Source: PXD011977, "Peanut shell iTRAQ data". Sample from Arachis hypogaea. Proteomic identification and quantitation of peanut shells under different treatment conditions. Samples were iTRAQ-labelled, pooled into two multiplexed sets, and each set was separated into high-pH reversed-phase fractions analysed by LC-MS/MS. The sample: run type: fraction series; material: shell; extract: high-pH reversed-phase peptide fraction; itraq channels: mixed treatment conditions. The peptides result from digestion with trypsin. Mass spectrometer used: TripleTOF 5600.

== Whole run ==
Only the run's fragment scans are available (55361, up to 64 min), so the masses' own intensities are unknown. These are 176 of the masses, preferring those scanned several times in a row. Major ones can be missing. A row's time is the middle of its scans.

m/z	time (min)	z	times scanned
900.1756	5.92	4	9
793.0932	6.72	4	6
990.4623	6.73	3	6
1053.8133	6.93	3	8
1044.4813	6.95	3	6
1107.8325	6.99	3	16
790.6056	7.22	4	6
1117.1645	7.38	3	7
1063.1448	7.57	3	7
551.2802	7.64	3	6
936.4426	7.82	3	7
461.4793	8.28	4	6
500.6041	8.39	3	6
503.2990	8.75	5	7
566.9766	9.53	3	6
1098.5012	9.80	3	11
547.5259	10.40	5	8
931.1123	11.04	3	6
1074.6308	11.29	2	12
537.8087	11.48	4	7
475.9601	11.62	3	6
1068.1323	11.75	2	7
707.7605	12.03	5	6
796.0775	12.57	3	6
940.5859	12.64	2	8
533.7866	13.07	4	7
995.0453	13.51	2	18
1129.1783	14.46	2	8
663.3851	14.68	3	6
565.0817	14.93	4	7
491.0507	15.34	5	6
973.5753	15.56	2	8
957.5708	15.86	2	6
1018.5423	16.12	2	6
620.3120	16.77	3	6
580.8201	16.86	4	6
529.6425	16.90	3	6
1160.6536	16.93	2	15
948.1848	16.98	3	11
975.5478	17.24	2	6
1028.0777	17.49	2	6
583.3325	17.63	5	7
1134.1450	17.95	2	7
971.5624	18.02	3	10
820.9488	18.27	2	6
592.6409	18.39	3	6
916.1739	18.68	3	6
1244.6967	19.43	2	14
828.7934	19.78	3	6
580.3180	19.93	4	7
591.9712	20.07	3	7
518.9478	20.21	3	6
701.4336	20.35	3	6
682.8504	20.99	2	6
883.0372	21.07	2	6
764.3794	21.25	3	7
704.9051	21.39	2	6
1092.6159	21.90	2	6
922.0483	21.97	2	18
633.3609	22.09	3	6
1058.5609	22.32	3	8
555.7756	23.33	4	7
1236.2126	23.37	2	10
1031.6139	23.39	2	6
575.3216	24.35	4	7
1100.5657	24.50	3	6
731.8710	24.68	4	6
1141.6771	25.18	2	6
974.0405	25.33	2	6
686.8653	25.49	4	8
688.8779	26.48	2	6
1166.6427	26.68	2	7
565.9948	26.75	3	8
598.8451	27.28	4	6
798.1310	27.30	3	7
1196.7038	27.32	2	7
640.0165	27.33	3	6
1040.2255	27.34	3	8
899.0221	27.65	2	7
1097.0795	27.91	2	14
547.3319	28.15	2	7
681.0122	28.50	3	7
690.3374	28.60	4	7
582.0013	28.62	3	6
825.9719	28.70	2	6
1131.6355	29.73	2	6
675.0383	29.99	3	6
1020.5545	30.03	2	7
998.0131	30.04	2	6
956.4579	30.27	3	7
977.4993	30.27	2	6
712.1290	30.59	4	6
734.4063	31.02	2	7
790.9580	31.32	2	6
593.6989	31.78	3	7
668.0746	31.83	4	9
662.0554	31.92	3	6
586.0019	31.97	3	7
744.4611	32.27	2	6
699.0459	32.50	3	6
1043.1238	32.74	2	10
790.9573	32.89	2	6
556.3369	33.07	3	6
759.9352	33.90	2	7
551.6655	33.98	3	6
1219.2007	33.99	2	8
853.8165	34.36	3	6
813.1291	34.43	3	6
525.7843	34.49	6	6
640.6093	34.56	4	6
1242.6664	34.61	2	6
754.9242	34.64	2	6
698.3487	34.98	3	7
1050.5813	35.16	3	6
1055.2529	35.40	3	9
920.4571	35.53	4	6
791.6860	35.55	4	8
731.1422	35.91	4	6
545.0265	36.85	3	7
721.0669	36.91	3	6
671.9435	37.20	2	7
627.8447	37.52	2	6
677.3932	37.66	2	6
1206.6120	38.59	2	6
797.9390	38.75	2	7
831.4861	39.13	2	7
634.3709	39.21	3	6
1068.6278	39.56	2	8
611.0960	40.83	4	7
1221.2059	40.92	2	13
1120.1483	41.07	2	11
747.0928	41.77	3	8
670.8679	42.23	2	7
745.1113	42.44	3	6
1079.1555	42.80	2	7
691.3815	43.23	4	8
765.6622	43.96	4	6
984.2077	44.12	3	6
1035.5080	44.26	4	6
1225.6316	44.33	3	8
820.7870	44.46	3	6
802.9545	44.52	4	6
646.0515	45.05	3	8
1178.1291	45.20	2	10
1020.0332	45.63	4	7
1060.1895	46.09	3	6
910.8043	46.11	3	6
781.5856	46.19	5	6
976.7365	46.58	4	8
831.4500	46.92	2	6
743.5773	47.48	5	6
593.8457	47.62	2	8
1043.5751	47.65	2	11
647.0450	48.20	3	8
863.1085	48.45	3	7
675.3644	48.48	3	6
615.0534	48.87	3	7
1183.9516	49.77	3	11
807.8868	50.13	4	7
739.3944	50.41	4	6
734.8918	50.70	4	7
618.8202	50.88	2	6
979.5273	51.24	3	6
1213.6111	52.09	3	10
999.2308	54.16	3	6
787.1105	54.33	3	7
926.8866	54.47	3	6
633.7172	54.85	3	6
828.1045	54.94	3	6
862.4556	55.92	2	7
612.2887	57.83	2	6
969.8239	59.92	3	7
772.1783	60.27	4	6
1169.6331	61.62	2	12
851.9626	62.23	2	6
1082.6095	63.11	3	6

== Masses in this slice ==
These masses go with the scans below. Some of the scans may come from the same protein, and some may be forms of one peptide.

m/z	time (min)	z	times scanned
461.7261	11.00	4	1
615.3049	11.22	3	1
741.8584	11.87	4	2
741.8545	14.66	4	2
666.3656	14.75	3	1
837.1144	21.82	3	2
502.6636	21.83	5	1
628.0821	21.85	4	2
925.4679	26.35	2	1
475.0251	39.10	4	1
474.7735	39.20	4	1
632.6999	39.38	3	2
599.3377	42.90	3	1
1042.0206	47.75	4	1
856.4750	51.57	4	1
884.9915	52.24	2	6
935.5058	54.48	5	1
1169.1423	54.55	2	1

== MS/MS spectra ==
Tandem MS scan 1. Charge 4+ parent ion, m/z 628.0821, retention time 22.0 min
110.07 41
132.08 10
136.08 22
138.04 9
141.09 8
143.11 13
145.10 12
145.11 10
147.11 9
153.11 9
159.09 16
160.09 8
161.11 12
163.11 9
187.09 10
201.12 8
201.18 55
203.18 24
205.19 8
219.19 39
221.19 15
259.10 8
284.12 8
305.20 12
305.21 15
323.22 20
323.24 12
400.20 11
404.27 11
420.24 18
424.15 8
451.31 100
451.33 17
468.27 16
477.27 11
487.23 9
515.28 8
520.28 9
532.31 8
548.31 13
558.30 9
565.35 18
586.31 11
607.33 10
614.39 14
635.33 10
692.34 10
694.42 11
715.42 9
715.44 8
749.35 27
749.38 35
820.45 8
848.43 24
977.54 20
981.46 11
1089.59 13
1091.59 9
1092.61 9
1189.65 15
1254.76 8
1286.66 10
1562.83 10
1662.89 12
Match: [iTRAQ8plex]-DGASGGVVSVYHVGPEGWK[iTRAQ8plex]
Confidence: 99%
Annotated peaks:
451.31,y1+
110.07,Imm-H
749.38,b6+
848.43,b7+
136.08,Imm-Y
977.54,y6+
420.24,b1+
159.09,Imm-W
305.21,intact tag
548.31,b3+
477.27,b2+
694.42,y3+
692.34,b5+
635.33,b4+
1562.83,y11+
607.33,y8++
487.23,internal SVYH
820.45,a7+
284.12,internal GPE

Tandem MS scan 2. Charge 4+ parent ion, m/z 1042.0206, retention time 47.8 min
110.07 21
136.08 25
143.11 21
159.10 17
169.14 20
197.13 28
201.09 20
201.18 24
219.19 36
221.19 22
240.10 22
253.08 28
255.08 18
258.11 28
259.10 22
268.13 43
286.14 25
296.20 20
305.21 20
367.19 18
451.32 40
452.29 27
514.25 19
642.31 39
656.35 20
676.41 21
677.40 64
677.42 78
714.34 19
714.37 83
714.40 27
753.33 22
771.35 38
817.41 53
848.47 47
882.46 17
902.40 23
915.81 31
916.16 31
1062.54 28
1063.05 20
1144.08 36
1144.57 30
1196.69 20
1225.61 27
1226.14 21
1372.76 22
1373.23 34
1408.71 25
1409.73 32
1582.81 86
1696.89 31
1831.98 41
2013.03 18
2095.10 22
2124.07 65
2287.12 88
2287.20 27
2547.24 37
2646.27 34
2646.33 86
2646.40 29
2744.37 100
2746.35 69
Match: [iTRAQ8plex]-K[iTRAQ8plex]WTGDDVGDLHYQYYPVVPSTVEQEMAEATGA
Confidence: 90%
Annotated peaks:
2646.33,b17+
1582.81,b9+
2124.07,b13+
817.41,b15+++
848.47,b10++
642.31,internal PSTVEQ
2547.24,b16+
1144.08,b14++
1373.23,b18++
915.81,b18+++
1062.54,b13++
1225.61,b15++
2287.20,b14+
136.08,Imm-Y
110.07,Imm-H
656.35,b6++
296.20,internal PVV
1196.69,b5+
305.21,intact tag
514.25,internal PSTVE

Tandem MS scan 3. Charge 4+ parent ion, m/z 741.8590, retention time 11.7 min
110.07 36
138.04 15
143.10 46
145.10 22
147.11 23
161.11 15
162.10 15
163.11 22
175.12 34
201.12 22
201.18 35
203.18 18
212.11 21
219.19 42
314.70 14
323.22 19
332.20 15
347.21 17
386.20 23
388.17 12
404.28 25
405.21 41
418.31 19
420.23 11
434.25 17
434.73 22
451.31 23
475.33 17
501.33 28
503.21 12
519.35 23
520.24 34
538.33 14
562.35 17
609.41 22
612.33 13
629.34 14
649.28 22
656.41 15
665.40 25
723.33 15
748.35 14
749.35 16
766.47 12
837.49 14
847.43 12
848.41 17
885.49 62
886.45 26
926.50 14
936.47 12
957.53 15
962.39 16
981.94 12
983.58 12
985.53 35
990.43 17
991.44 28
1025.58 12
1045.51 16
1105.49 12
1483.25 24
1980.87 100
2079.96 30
Match: [iTRAQ8plex]-LTHN[Deamidated]DVPEEDRYGNATVVEN[Deamidated]TER
Confidence: 65%
Could also be: [iTRAQ8plex]-LTHNDVPEEDRYGNATVVEN[Deamidated]TER at M+1, 15%; [iTRAQ8plex]-LTHNDVPEEDRYGN[Deamidated]ATVVEN[Deamidated]TER, 5%
Annotated peaks (first sequence):
405.21,y3+
110.07,Imm-H
985.53,b6+
520.24,y4+
175.12,y1+
501.33,b2-H2O+
886.45,b5+
519.35,b2+
386.20,internal NATV
434.73,b5-H2O++
649.28,y5+
418.31,b1+
990.43,y17++
957.53,a6+
656.41,b3+
748.35,y6+
503.21,y4-NH3+
847.43,y7+
981.94,y17-NH3++

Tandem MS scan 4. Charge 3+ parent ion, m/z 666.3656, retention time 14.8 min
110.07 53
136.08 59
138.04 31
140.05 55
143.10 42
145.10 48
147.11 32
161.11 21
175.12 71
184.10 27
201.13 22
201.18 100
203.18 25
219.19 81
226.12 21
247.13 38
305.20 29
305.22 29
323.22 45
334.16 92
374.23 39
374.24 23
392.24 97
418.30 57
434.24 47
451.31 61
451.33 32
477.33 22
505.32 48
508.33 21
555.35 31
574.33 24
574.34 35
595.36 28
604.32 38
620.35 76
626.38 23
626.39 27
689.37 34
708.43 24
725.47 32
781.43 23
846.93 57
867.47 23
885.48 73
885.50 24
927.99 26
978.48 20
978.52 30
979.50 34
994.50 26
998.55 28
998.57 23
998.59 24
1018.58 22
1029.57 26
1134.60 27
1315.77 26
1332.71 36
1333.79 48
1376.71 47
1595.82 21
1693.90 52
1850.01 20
Match: [iTRAQ8plex]-LHAVFEQSGESGK[iTRAQ8plex]
Confidence: 80%
Annotated peaks:
451.31,y1+
418.30,b1+
110.07,Imm-H
979.50,y7-NH3+
725.47,b4+
555.35,b2+
978.52,y7-H2O+
595.36,y3+
626.39,b3+
781.43,y5+

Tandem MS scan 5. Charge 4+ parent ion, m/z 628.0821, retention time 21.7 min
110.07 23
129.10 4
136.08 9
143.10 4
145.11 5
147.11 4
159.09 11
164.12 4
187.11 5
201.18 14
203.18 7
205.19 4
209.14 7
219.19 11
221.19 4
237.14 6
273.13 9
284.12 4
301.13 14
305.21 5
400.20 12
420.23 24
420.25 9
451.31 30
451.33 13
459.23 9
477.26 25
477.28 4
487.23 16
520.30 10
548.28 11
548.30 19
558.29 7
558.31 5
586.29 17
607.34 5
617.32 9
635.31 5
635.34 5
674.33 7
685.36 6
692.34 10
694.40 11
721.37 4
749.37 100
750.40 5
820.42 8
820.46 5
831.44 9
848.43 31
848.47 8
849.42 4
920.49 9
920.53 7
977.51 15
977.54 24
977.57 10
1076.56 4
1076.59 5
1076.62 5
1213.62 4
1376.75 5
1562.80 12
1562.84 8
Same precursor as scan 1 and at about the same time. Recurring here: that scan's b4+, b5+, b6+, b7+, y1+, y6+, y8++ and y11+.
Match: [iTRAQ8plex]-DGASGGVVSVYHVGPEGWK[iTRAQ8plex]
Confidence: 99%
Annotated peaks:
749.37,b6+
848.43,b7+
451.31,y1+
477.26,b2+
977.54,y6+
420.23,b1+
110.07,Imm-H
548.30,b3+
487.23,internal SVYH
301.13,internal YH
400.20,internal VYH
159.09,Imm-W
520.30,a3+
692.34,b5+
617.32,b4-H2O+
831.44,y12++
273.13,internal YH-CO
136.08,Imm-Y
1562.84,y11+
209.14,internal HV-CO
674.33,b5-H2O+
920.53,y5+
237.14,internal HV
607.34,y8++
1376.75,y9+
1076.62,y7+
305.21,intact tag
635.34,b4+
187.11,internal VS
284.12,internal GPE

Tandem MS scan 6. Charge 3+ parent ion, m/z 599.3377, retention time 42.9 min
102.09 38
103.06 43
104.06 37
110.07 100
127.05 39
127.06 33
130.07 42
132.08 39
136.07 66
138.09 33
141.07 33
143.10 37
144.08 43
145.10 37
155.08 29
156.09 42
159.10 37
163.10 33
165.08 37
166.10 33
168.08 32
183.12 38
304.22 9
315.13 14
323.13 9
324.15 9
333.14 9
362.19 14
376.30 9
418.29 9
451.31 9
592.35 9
Match: unassigned

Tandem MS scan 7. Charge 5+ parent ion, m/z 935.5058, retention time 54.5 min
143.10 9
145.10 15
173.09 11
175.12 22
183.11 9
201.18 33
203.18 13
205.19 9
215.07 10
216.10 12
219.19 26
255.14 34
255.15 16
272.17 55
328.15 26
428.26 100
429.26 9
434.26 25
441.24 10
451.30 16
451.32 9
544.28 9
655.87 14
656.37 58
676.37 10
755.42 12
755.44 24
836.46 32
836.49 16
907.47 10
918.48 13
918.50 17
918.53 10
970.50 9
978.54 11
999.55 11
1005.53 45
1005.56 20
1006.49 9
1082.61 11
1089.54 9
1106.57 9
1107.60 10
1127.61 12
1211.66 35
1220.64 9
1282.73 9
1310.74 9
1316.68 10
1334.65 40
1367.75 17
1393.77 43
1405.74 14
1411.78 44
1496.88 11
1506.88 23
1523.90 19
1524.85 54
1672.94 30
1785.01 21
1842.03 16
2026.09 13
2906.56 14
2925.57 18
Match: [iTRAQ8plex]-ESK[iTRAQ8plex]EEVTLFLGNAGTAMRPLTAAVTAAGGNTSYVLDGVPR at M+1
Confidence: 95%
Annotated peaks:
428.26,y4+
656.37,y6+
272.17,y2+
1524.85,b8+
1005.53,y9+
1411.78,b7+
1393.77,b7-H2O+
1334.65,y13+
1211.66,b5+
255.14,y2-NH3+
434.26,b1+
755.44,y7+
1506.88,b8-H2O+
175.12,y1+
1785.01,b10+
1005.56,b13-NH3++
2925.57,b22+
918.50,y8+
836.49,b9++
1842.03,b11+
655.87,b6++
1082.61,b4+
978.54,b12++
1496.88,a8+
173.09,internal TA
999.55,b23+++
1316.68,y13-H2O+
1106.57,y10+
1310.74,b6+
1089.54,y10-NH3+
1220.64,y11+

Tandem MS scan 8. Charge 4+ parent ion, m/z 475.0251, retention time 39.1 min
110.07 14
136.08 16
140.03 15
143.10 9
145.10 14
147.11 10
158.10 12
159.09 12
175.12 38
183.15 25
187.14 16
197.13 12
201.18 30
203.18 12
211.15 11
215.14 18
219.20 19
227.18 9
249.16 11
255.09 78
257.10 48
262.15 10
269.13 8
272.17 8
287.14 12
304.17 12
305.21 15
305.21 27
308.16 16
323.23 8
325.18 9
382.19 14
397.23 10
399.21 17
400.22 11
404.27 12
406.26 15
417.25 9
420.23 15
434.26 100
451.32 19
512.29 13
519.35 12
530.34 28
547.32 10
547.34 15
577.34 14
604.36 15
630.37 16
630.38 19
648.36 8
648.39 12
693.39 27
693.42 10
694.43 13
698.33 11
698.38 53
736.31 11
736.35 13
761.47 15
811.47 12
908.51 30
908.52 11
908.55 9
Match: [iTRAQ8plex]-EITLLN[Deamidated]PIWIHSR
Confidence: 50%
Could also be: [iTRAQ8plex]-EITLLNPIWIHSR at M+1, 40%
The 1 Da shift has two readings: isotope or deamidation.
Annotated peaks (first sequence):
434.26,b1+
698.38,y5+
175.12,y1+
908.51,y7+
630.38,b3-H2O+
399.21,y3+
761.47,b4+
406.26,a1+
547.34,b2+
110.07,Imm-H
382.19,y3-NH3+
512.29,y4+
519.35,a2+
158.10,y1-NH3+
159.09,Imm-W
648.39,b3+
811.47,y6+
262.15,y2+
397.23,y6-H2O++

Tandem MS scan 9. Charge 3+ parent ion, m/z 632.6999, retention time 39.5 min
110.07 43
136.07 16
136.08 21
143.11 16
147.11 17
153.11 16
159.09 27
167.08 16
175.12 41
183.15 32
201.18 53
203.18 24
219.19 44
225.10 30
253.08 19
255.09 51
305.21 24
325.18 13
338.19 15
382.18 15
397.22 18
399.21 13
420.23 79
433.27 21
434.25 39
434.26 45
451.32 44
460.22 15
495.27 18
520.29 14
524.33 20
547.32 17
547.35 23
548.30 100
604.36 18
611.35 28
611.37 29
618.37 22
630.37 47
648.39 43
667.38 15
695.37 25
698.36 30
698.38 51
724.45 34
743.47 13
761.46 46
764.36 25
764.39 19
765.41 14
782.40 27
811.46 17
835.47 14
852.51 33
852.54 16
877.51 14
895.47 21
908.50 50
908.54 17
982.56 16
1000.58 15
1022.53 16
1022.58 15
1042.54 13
Match: [iTRAQ8plex]-EITLLNPIWIHSR
Confidence: 99%
Annotated peaks:
698.38,y5+
908.50,y7+
630.37,b3-H2O+
761.46,b4+
434.26,b1+
110.07,Imm-H
648.39,b3+
175.12,y1+
852.51,b12-H2O++
159.09,Imm-W
397.22,y6-H2O++
495.27,y4-NH3+
811.46,y6+
382.18,y3-NH3+
743.47,b4-H2O+
399.21,y3+

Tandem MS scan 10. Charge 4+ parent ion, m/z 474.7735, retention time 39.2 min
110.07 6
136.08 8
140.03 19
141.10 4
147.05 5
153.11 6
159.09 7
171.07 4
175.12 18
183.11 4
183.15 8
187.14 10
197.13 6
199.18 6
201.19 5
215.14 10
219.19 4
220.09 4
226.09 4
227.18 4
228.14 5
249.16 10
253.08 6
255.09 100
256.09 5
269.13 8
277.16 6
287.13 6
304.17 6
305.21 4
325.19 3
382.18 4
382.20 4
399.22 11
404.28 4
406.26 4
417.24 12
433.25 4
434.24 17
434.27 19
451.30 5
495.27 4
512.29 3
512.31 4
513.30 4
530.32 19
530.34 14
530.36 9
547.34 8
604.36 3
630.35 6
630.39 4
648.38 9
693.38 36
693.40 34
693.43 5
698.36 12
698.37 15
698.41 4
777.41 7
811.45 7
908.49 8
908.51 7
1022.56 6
Same neutral mass as scan 9, in a different charge state and at about the same time. Recurring here: scan 9's b3+, y1+, y5+, y6+ and y7+.
Match: [iTRAQ8plex]-EITLLNPIWIHSR
Confidence: 99%
Annotated peaks:
175.12,y1+
698.37,y5+
399.22,y3+
648.38,b3+
547.34,b2+
159.09,Imm-W
908.51,y7+
811.45,y6+
110.07,Imm-H
1022.56,y8+
495.27,y4-NH3+
382.18,y3-NH3+
630.39,b3-H2O+
406.26,a1+
512.29,y4+

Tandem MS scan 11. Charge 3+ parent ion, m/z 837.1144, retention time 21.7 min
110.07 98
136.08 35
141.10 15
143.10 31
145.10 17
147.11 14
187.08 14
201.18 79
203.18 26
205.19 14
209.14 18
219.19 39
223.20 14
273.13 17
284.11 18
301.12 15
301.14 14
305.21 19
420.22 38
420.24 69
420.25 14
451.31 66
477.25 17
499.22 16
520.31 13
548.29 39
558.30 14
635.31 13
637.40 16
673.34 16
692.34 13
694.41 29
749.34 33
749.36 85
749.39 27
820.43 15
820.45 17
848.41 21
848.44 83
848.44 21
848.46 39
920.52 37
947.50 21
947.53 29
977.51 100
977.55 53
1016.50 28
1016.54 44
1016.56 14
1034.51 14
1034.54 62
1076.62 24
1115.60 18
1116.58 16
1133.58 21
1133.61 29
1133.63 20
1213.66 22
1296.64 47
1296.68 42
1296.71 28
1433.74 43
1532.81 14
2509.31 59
Same neutral mass as scan 1, at another charge and at about the same time. Shared peaks include scan 1's b1+, b5+, b6+, b7+, y1+, y3+ and y6+.
Match: [iTRAQ8plex]-DGASGGVVSVYHVGPEGWK[iTRAQ8plex]
Confidence: 99%
Annotated peaks:
110.07,Imm-H
749.36,b6+
420.24,b1+
451.31,y1+
1034.54,b9+
2509.31,prec+
977.55,y6+
1016.54,b9-H2O+
1433.74,b12+
1296.68,b11+
548.29,b3+
920.52,y5+
136.08,Imm-Y
694.41,y3+
1133.61,b10+
1076.62,y7+
1213.66,y8+
848.44,b7+
947.50,b8+
305.21,intact tag
1115.60,b10-H2O+
477.25,b2+
637.40,y2+
1532.81,b13+
520.31,a3+
692.34,b5+

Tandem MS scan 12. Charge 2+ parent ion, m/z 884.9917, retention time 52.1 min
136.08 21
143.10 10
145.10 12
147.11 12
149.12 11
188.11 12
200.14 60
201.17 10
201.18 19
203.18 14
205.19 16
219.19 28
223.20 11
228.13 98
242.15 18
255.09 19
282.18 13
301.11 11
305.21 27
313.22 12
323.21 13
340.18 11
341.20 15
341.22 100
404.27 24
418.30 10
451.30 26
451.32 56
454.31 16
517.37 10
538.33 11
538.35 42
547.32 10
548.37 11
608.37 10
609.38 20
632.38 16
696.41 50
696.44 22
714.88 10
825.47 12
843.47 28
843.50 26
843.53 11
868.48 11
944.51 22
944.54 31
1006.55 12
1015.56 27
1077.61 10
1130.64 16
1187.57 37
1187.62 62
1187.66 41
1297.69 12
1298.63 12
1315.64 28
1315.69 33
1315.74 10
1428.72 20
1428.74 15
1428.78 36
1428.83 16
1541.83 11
Match: no peptide assigned

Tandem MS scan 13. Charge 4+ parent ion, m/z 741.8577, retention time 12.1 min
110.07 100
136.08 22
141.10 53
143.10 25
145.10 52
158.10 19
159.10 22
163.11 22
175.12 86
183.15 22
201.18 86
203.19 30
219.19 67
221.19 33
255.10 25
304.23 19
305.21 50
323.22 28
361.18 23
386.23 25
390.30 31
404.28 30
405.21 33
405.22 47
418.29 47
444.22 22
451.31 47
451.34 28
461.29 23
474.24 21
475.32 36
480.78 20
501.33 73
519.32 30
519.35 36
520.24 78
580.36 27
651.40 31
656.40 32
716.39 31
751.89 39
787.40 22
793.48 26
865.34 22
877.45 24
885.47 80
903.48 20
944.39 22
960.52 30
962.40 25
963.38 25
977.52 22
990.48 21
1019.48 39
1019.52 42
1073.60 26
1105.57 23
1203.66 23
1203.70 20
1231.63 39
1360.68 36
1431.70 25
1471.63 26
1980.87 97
Match: [iTRAQ8plex]-LTHNDVPEEDRYGN[Deamidated]ATVVEN[Deamidated]TER
Confidence: 65%
Could also be: [iTRAQ8plex]-LTHNDVPEEDRYGNATVVEN[Deamidated]TER at M+1, 15%
The 1 Da shift has two readings: isotope or deamidation.
Annotated peaks (first sequence):
110.07,Imm-H
1980.87,y17+
175.12,y1+
885.47,b5+
520.24,y4+
501.33,b2-H2O+
305.21,intact tag
418.29,b1+
519.35,b2+
405.21,y3+
656.40,b3+
390.30,a1+
136.08,Imm-Y

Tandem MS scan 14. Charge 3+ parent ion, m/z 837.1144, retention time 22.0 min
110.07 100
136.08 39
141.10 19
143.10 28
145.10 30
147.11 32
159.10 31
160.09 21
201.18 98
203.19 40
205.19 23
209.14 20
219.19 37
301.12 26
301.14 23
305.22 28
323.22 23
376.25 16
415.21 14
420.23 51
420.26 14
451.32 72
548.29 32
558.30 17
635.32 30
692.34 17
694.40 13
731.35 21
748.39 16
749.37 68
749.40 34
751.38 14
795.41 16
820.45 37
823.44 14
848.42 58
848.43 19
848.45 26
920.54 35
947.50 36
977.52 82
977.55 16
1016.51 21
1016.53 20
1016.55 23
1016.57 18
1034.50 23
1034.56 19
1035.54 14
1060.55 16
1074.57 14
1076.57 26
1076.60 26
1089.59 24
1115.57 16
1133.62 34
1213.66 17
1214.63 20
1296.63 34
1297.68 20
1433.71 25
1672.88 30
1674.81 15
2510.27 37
The same precursor as scan 11 and at about the same time. Recurring here: scan 11's b7+, b8+, b9+, b10+, y1+, y3+, y7+ and y8+.
Match: [iTRAQ8plex]-DGASGGVVSVYHVGPEGWK[iTRAQ8plex]
Confidence: 99%
Annotated peaks:
110.07,Imm-H
977.52,y6+
451.32,y1+
749.37,b6+
420.23,b1+
136.08,Imm-Y
947.50,b8+
1133.62,b10+
548.29,b3+
635.32,b4+
848.45,b7+
1076.60,y7+
1433.71,b12+
731.35,b6-H2O+
1016.53,b9-H2O+
1034.56,b9+
692.34,b5+
1213.66,y8+
795.41,b14++
1115.57,b10-H2O+
823.44,y4+
694.40,y3+

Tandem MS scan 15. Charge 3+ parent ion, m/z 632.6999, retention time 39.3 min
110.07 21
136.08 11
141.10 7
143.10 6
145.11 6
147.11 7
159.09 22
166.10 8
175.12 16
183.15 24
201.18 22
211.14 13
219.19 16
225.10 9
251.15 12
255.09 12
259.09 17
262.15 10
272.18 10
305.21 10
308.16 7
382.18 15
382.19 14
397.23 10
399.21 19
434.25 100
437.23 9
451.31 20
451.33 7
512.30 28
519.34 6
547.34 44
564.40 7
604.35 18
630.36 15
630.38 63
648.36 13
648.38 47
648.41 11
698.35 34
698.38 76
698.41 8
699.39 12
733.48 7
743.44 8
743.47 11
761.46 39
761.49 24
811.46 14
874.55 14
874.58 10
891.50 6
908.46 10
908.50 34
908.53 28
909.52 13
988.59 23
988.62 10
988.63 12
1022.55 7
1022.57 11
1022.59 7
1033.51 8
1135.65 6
The same precursor as scan 9 and at about the same time. The peaks in common include that scan's b1+, b3+, b4+, y1+, y3+, y5+, y6+ and y7+.
Match: [iTRAQ8plex]-EITLLNPIWIHSR
Confidence: 99%
Annotated peaks:
434.25,b1+
698.38,y5+
630.38,b3-H2O+
648.38,b3+
547.34,b2+
761.46,b4+
908.50,y7+
512.30,y4+
988.59,b6+
159.09,Imm-W
110.07,Imm-H
399.21,y3+
175.12,y1+
382.18,y3-NH3+
811.46,y6+
874.55,b5+
211.14,internal PI
251.15,internal IH
262.15,y2+
305.21,intact tag
397.23,y6-H2O++
225.10,internal HS
437.23,internal WIH
1022.55,y8+
1135.65,y9+
519.34,a2+

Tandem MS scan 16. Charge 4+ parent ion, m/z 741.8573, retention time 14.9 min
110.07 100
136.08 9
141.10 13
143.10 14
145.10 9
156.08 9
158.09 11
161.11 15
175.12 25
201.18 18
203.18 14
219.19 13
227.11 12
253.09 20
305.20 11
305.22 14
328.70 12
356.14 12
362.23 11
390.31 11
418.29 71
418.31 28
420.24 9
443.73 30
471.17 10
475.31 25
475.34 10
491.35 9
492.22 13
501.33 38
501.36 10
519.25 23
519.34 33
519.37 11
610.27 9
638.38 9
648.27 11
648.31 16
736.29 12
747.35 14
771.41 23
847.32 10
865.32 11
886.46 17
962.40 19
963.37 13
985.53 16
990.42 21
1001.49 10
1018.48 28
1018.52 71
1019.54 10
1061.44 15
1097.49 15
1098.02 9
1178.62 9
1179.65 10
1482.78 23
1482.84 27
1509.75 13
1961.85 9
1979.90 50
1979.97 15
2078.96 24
Match: [iTRAQ8plex]-LTHN[Deamidated]DVPEEDRYGN[Deamidated]ATVVENTER
Confidence: 75%
Could also be: [iTRAQ8plex]-LTHN[Deamidated]DVPEEDRYGNATVVENTER at M+1, 10%
The 1 Da shift has two readings: isotope or deamidation.
Annotated peaks (first sequence):
110.07,Imm-H
1018.52,y9+
1979.90,y17+
501.33,b2-H2O+
519.34,b2+
443.73,b5++
175.12,y1+
2078.96,y18+
519.25,y4+
253.09,internal HN[Deamidated]
886.46,b5+
985.53,b6+
1097.49,y19++
492.22,internal DRYG
1509.75,y13+
328.70,b3++
390.31,a1+
158.09,y1-NH3+
1001.49,y9-NH3+
471.17,internal PEED
136.08,Imm-Y
491.35,a2+
1961.85,y17-H2O+
638.38,b3-H2O+

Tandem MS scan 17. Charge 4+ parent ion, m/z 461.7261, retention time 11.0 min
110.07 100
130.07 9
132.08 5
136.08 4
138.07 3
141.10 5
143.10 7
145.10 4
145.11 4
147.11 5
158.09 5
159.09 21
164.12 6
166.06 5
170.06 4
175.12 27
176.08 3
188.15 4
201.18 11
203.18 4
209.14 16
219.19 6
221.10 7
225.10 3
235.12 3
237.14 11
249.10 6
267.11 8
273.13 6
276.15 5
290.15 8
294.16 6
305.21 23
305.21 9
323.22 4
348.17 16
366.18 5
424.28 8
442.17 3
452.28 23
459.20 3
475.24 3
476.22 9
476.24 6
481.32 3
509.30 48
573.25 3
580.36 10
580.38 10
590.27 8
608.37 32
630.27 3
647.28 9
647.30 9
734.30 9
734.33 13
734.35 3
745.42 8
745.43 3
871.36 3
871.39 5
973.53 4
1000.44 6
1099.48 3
Match: [iTRAQ8plex]-FGVHVEHSGNWDR
Confidence: 99%
Annotated peaks:
110.07,Imm-H
509.30,b2+
608.37,b3+
175.12,y1+
452.28,b1+
159.09,Imm-W
209.14,internal VH-CO
348.17,internal HVE-H2O
734.33,y6+
237.14,internal VH
580.38,a3+
647.28,y5+
476.22,y3+
305.21,intact tag
590.27,y4+
424.28,a1+
267.11,internal EH
290.15,y2+
1000.44,y8+
249.10,internal EH-H2O
158.09,y1-NH3+
366.18,internal HVE
871.39,y7+
973.53,b6+
1099.48,y9+
573.25,y4-NH3+
630.27,y5-NH3+
459.20,y3-NH3+
745.43,b4+
225.10,internal HS
481.32,a2+

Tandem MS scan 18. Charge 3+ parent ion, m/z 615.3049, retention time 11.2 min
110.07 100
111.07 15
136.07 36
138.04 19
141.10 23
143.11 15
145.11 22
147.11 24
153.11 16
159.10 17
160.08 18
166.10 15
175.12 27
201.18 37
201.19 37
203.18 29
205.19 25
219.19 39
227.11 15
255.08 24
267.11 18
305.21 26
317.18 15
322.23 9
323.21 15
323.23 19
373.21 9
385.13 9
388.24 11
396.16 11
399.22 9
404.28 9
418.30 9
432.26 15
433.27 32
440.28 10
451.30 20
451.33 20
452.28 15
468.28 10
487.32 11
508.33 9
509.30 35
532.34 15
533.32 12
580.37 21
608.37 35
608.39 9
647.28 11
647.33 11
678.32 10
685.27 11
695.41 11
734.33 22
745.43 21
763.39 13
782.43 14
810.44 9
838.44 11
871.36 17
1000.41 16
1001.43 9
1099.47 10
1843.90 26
The same neutral mass as scan 17, in a different charge state and at about the same time. Shared peaks include that scan's b1+, b2+, b3+, b4+, y1+, y5+, y6+ and y9+.
Match: [iTRAQ8plex]-FGVHVEHSGNWDR
Confidence: 99%
Annotated peaks:
110.07,Imm-H
509.30,b2+
608.37,b3+
175.12,y1+
305.21,intact tag
1843.90,prec+
734.33,y6+
580.37,a3+
745.43,b4+
871.36,y7+
1000.41,y8+
452.28,b1+
647.28,y5+
396.16,internal HSGN
1099.47,y9+
373.21,b4++

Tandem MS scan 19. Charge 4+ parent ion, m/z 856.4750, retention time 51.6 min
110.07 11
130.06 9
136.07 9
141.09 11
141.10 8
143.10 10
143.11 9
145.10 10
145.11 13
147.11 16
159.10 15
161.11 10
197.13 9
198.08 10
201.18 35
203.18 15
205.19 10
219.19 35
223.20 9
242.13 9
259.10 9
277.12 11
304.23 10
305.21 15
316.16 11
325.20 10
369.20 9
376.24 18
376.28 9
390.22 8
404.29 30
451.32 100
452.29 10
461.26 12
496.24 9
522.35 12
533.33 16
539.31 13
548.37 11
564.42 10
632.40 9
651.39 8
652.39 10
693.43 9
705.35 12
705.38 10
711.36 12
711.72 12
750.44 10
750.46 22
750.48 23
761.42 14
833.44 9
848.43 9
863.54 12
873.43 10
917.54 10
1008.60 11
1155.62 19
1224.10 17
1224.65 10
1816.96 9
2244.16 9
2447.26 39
Match: [iTRAQ8plex]-VEVEHGK[iTRAQ8plex]QDDALSDLSDLLGELK[iTRAQ8plex]
Confidence: 99%
Annotated peaks:
451.32,y1+
2447.26,b17+
404.29,b1+
750.46,y4+
533.33,b2+
305.21,intact tag
761.42,b4+
863.54,y5+
711.36,b14+++
110.07,Imm-H
1816.96,b11+
693.43,y3+
632.40,b3+

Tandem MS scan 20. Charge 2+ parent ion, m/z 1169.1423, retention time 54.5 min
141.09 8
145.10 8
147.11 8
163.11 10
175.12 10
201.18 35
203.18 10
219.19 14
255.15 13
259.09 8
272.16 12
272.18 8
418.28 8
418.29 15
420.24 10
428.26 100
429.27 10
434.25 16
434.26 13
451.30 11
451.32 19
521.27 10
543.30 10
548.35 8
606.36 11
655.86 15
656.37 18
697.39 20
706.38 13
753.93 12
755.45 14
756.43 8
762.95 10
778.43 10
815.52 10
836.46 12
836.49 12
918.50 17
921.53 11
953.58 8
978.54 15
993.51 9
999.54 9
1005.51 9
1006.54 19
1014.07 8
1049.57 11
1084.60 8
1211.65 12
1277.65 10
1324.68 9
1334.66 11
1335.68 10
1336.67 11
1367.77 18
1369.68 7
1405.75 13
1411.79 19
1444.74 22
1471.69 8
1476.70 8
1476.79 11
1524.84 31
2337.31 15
Match: [iTRAQ8plex]-LTAAVTAAGGNTSYVLDGVPR
Confidence: 90%
Annotated peaks:
428.26,y4+
656.37,y6+
918.50,y8+
418.29,b1+
755.45,y7+
1334.66,y13+
175.12,y1+
1277.65,y12+
543.30,y5+

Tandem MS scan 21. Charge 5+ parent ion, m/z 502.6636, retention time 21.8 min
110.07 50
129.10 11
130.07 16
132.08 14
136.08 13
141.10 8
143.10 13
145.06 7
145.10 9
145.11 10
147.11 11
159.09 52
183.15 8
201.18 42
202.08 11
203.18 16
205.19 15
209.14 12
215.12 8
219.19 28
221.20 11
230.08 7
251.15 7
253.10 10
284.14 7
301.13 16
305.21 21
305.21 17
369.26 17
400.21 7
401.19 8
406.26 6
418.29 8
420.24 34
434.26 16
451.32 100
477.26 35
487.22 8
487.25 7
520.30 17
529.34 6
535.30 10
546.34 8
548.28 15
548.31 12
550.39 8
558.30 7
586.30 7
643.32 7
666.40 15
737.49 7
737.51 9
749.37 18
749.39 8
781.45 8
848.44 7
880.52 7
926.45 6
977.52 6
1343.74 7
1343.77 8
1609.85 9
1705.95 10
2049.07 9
The same neutral mass as scan 1, at another charge and at about the same time. The peaks in common include that scan's b1+, b2+, b6+, b7+, y1+ and y6+.
Match: [iTRAQ8plex]-DGASGGVVSVYHVGPEGWK[iTRAQ8plex]
Confidence: 90%
Annotated peaks:
451.32,y1+
159.09,Imm-W
110.07,Imm-H
477.26,b2+
420.24,b1+
749.37,b6+
520.30,a3+
305.21,intact tag
548.28,b3+
136.08,Imm-Y
202.08,internal SGG
487.22,internal SVYH
848.44,b7+
977.52,y6+

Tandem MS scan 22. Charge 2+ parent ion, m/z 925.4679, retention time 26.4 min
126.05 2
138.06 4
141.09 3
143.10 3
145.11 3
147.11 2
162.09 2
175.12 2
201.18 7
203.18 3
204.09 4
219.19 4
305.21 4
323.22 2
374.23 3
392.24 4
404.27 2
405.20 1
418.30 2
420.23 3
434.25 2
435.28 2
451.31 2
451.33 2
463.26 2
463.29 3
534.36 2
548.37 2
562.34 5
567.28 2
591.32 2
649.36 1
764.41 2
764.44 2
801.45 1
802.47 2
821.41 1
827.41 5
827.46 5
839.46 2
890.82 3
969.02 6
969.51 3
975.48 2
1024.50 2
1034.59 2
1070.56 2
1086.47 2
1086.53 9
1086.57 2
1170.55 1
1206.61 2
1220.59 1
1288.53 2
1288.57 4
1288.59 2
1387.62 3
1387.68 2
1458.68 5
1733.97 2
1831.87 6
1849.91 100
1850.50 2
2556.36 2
Match: [iTRAQ8plex]-SAVSDGSDFLFTGSR
Confidence: 90%
Annotated peaks:
1086.53,y10+
1458.68,y14+
1288.57,y12+
392.24,b1+
305.21,intact tag
420.23,y4+
463.29,b2+
175.12,y1+
764.41,b5+
435.28,a2+
567.28,y5+
534.36,a3+
1170.55,b9+

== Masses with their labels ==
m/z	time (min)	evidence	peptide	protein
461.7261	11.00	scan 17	[iTRAQ8plex]-FGVHVEHSGNWDR	3-phosphoshikimate 1-carboxyvinyltransferase (A0A445E9D3)
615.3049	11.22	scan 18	[iTRAQ8plex]-FGVHVEHSGNWDR	3-phosphoshikimate 1-carboxyvinyltransferase (A0A445E9D3)
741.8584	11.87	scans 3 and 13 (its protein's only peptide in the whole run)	[iTRAQ8plex]-LTHN[Deamidated]DVPEEDRYGNATVVEN[Deamidated]TER (modification uncertain)	Activator of Hsp90 ATPase AHSA1-like N-terminal domain-containing protein (A0A444YH54) (rests on one peptide)
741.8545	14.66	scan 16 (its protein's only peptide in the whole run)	[iTRAQ8plex]-LTHN[Deamidated]DVPEEDRYGN[Deamidated]ATVVENTER (uncertain)	Activator of Hsp90 ATPase AHSA1-like N-terminal domain-containing protein (A0A444YH54) (rests on one peptide)
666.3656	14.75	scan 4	[iTRAQ8plex]-LHAVFEQSGESGK[iTRAQ8plex] (uncertain)	phyB, if the peptide is right
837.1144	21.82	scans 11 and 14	[iTRAQ8plex]-DGASGGVVSVYHVGPEGWK[iTRAQ8plex]	proteasome endopeptidase complex (A0A445C227)
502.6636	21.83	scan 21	[iTRAQ8plex]-DGASGGVVSVYHVGPEGWK[iTRAQ8plex]	proteasome endopeptidase complex (A0A445C227)
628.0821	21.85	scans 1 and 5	[iTRAQ8plex]-DGASGGVVSVYHVGPEGWK[iTRAQ8plex]	proteasome endopeptidase complex (A0A445C227)
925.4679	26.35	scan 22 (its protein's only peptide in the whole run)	[iTRAQ8plex]-SAVSDGSDFLFTGSR	WD repeat-containing protein (A0A445CNR9) (rests on one peptide)
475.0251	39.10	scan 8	[iTRAQ8plex]-EITLLN[Deamidated]PIWIHSR (uncertain)	phyB
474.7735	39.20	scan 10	[iTRAQ8plex]-EITLLNPIWIHSR	phyB
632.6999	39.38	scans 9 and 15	[iTRAQ8plex]-EITLLNPIWIHSR	phyB
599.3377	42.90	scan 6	unknown	-
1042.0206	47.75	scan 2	[iTRAQ8plex]-K[iTRAQ8plex]WTGDDVGDLHYQYYPVVPSTVEQEMAEATGA	proteasome endopeptidase complex (A0A445C227)
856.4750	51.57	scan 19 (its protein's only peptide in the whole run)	[iTRAQ8plex]-VEVEHGK[iTRAQ8plex]QDDALSDLSDLLGELK[iTRAQ8plex]	t-SNARE coiled-coil homology domain-containing protein (A0A444WWP0) (rests on one peptide)
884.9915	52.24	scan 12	unknown	-
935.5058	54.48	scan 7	[iTRAQ8plex]-ESK[iTRAQ8plex]EEVTLFLGNAGTAMRPLTAAVTAAGGNTSYVLDGVPR at M+1	3-phosphoshikimate 1-carboxyvinyltransferase (A0A445E9D3)
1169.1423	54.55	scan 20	[iTRAQ8plex]-LTAAVTAAGGNTSYVLDGVPR	3-phosphoshikimate 1-carboxyvinyltransferase (A0A445E9D3)

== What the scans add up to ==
- Scans 1, 2, 5, 11, 14 and 21: 2 peptides of proteasome endopeptidase complex (Ahy_A08g041240, A0A445C227). These scans cover residues 1044-1094 of its 1094 residues.
- Scans 7, 17, 18 and 20: 3 peptides of 3-phosphoshikimate 1-carboxyvinyltransferase (Ahy_A02g006334, A0A445E9D3). These scans cover residues 170-209 and 302-314 of its 526 residues.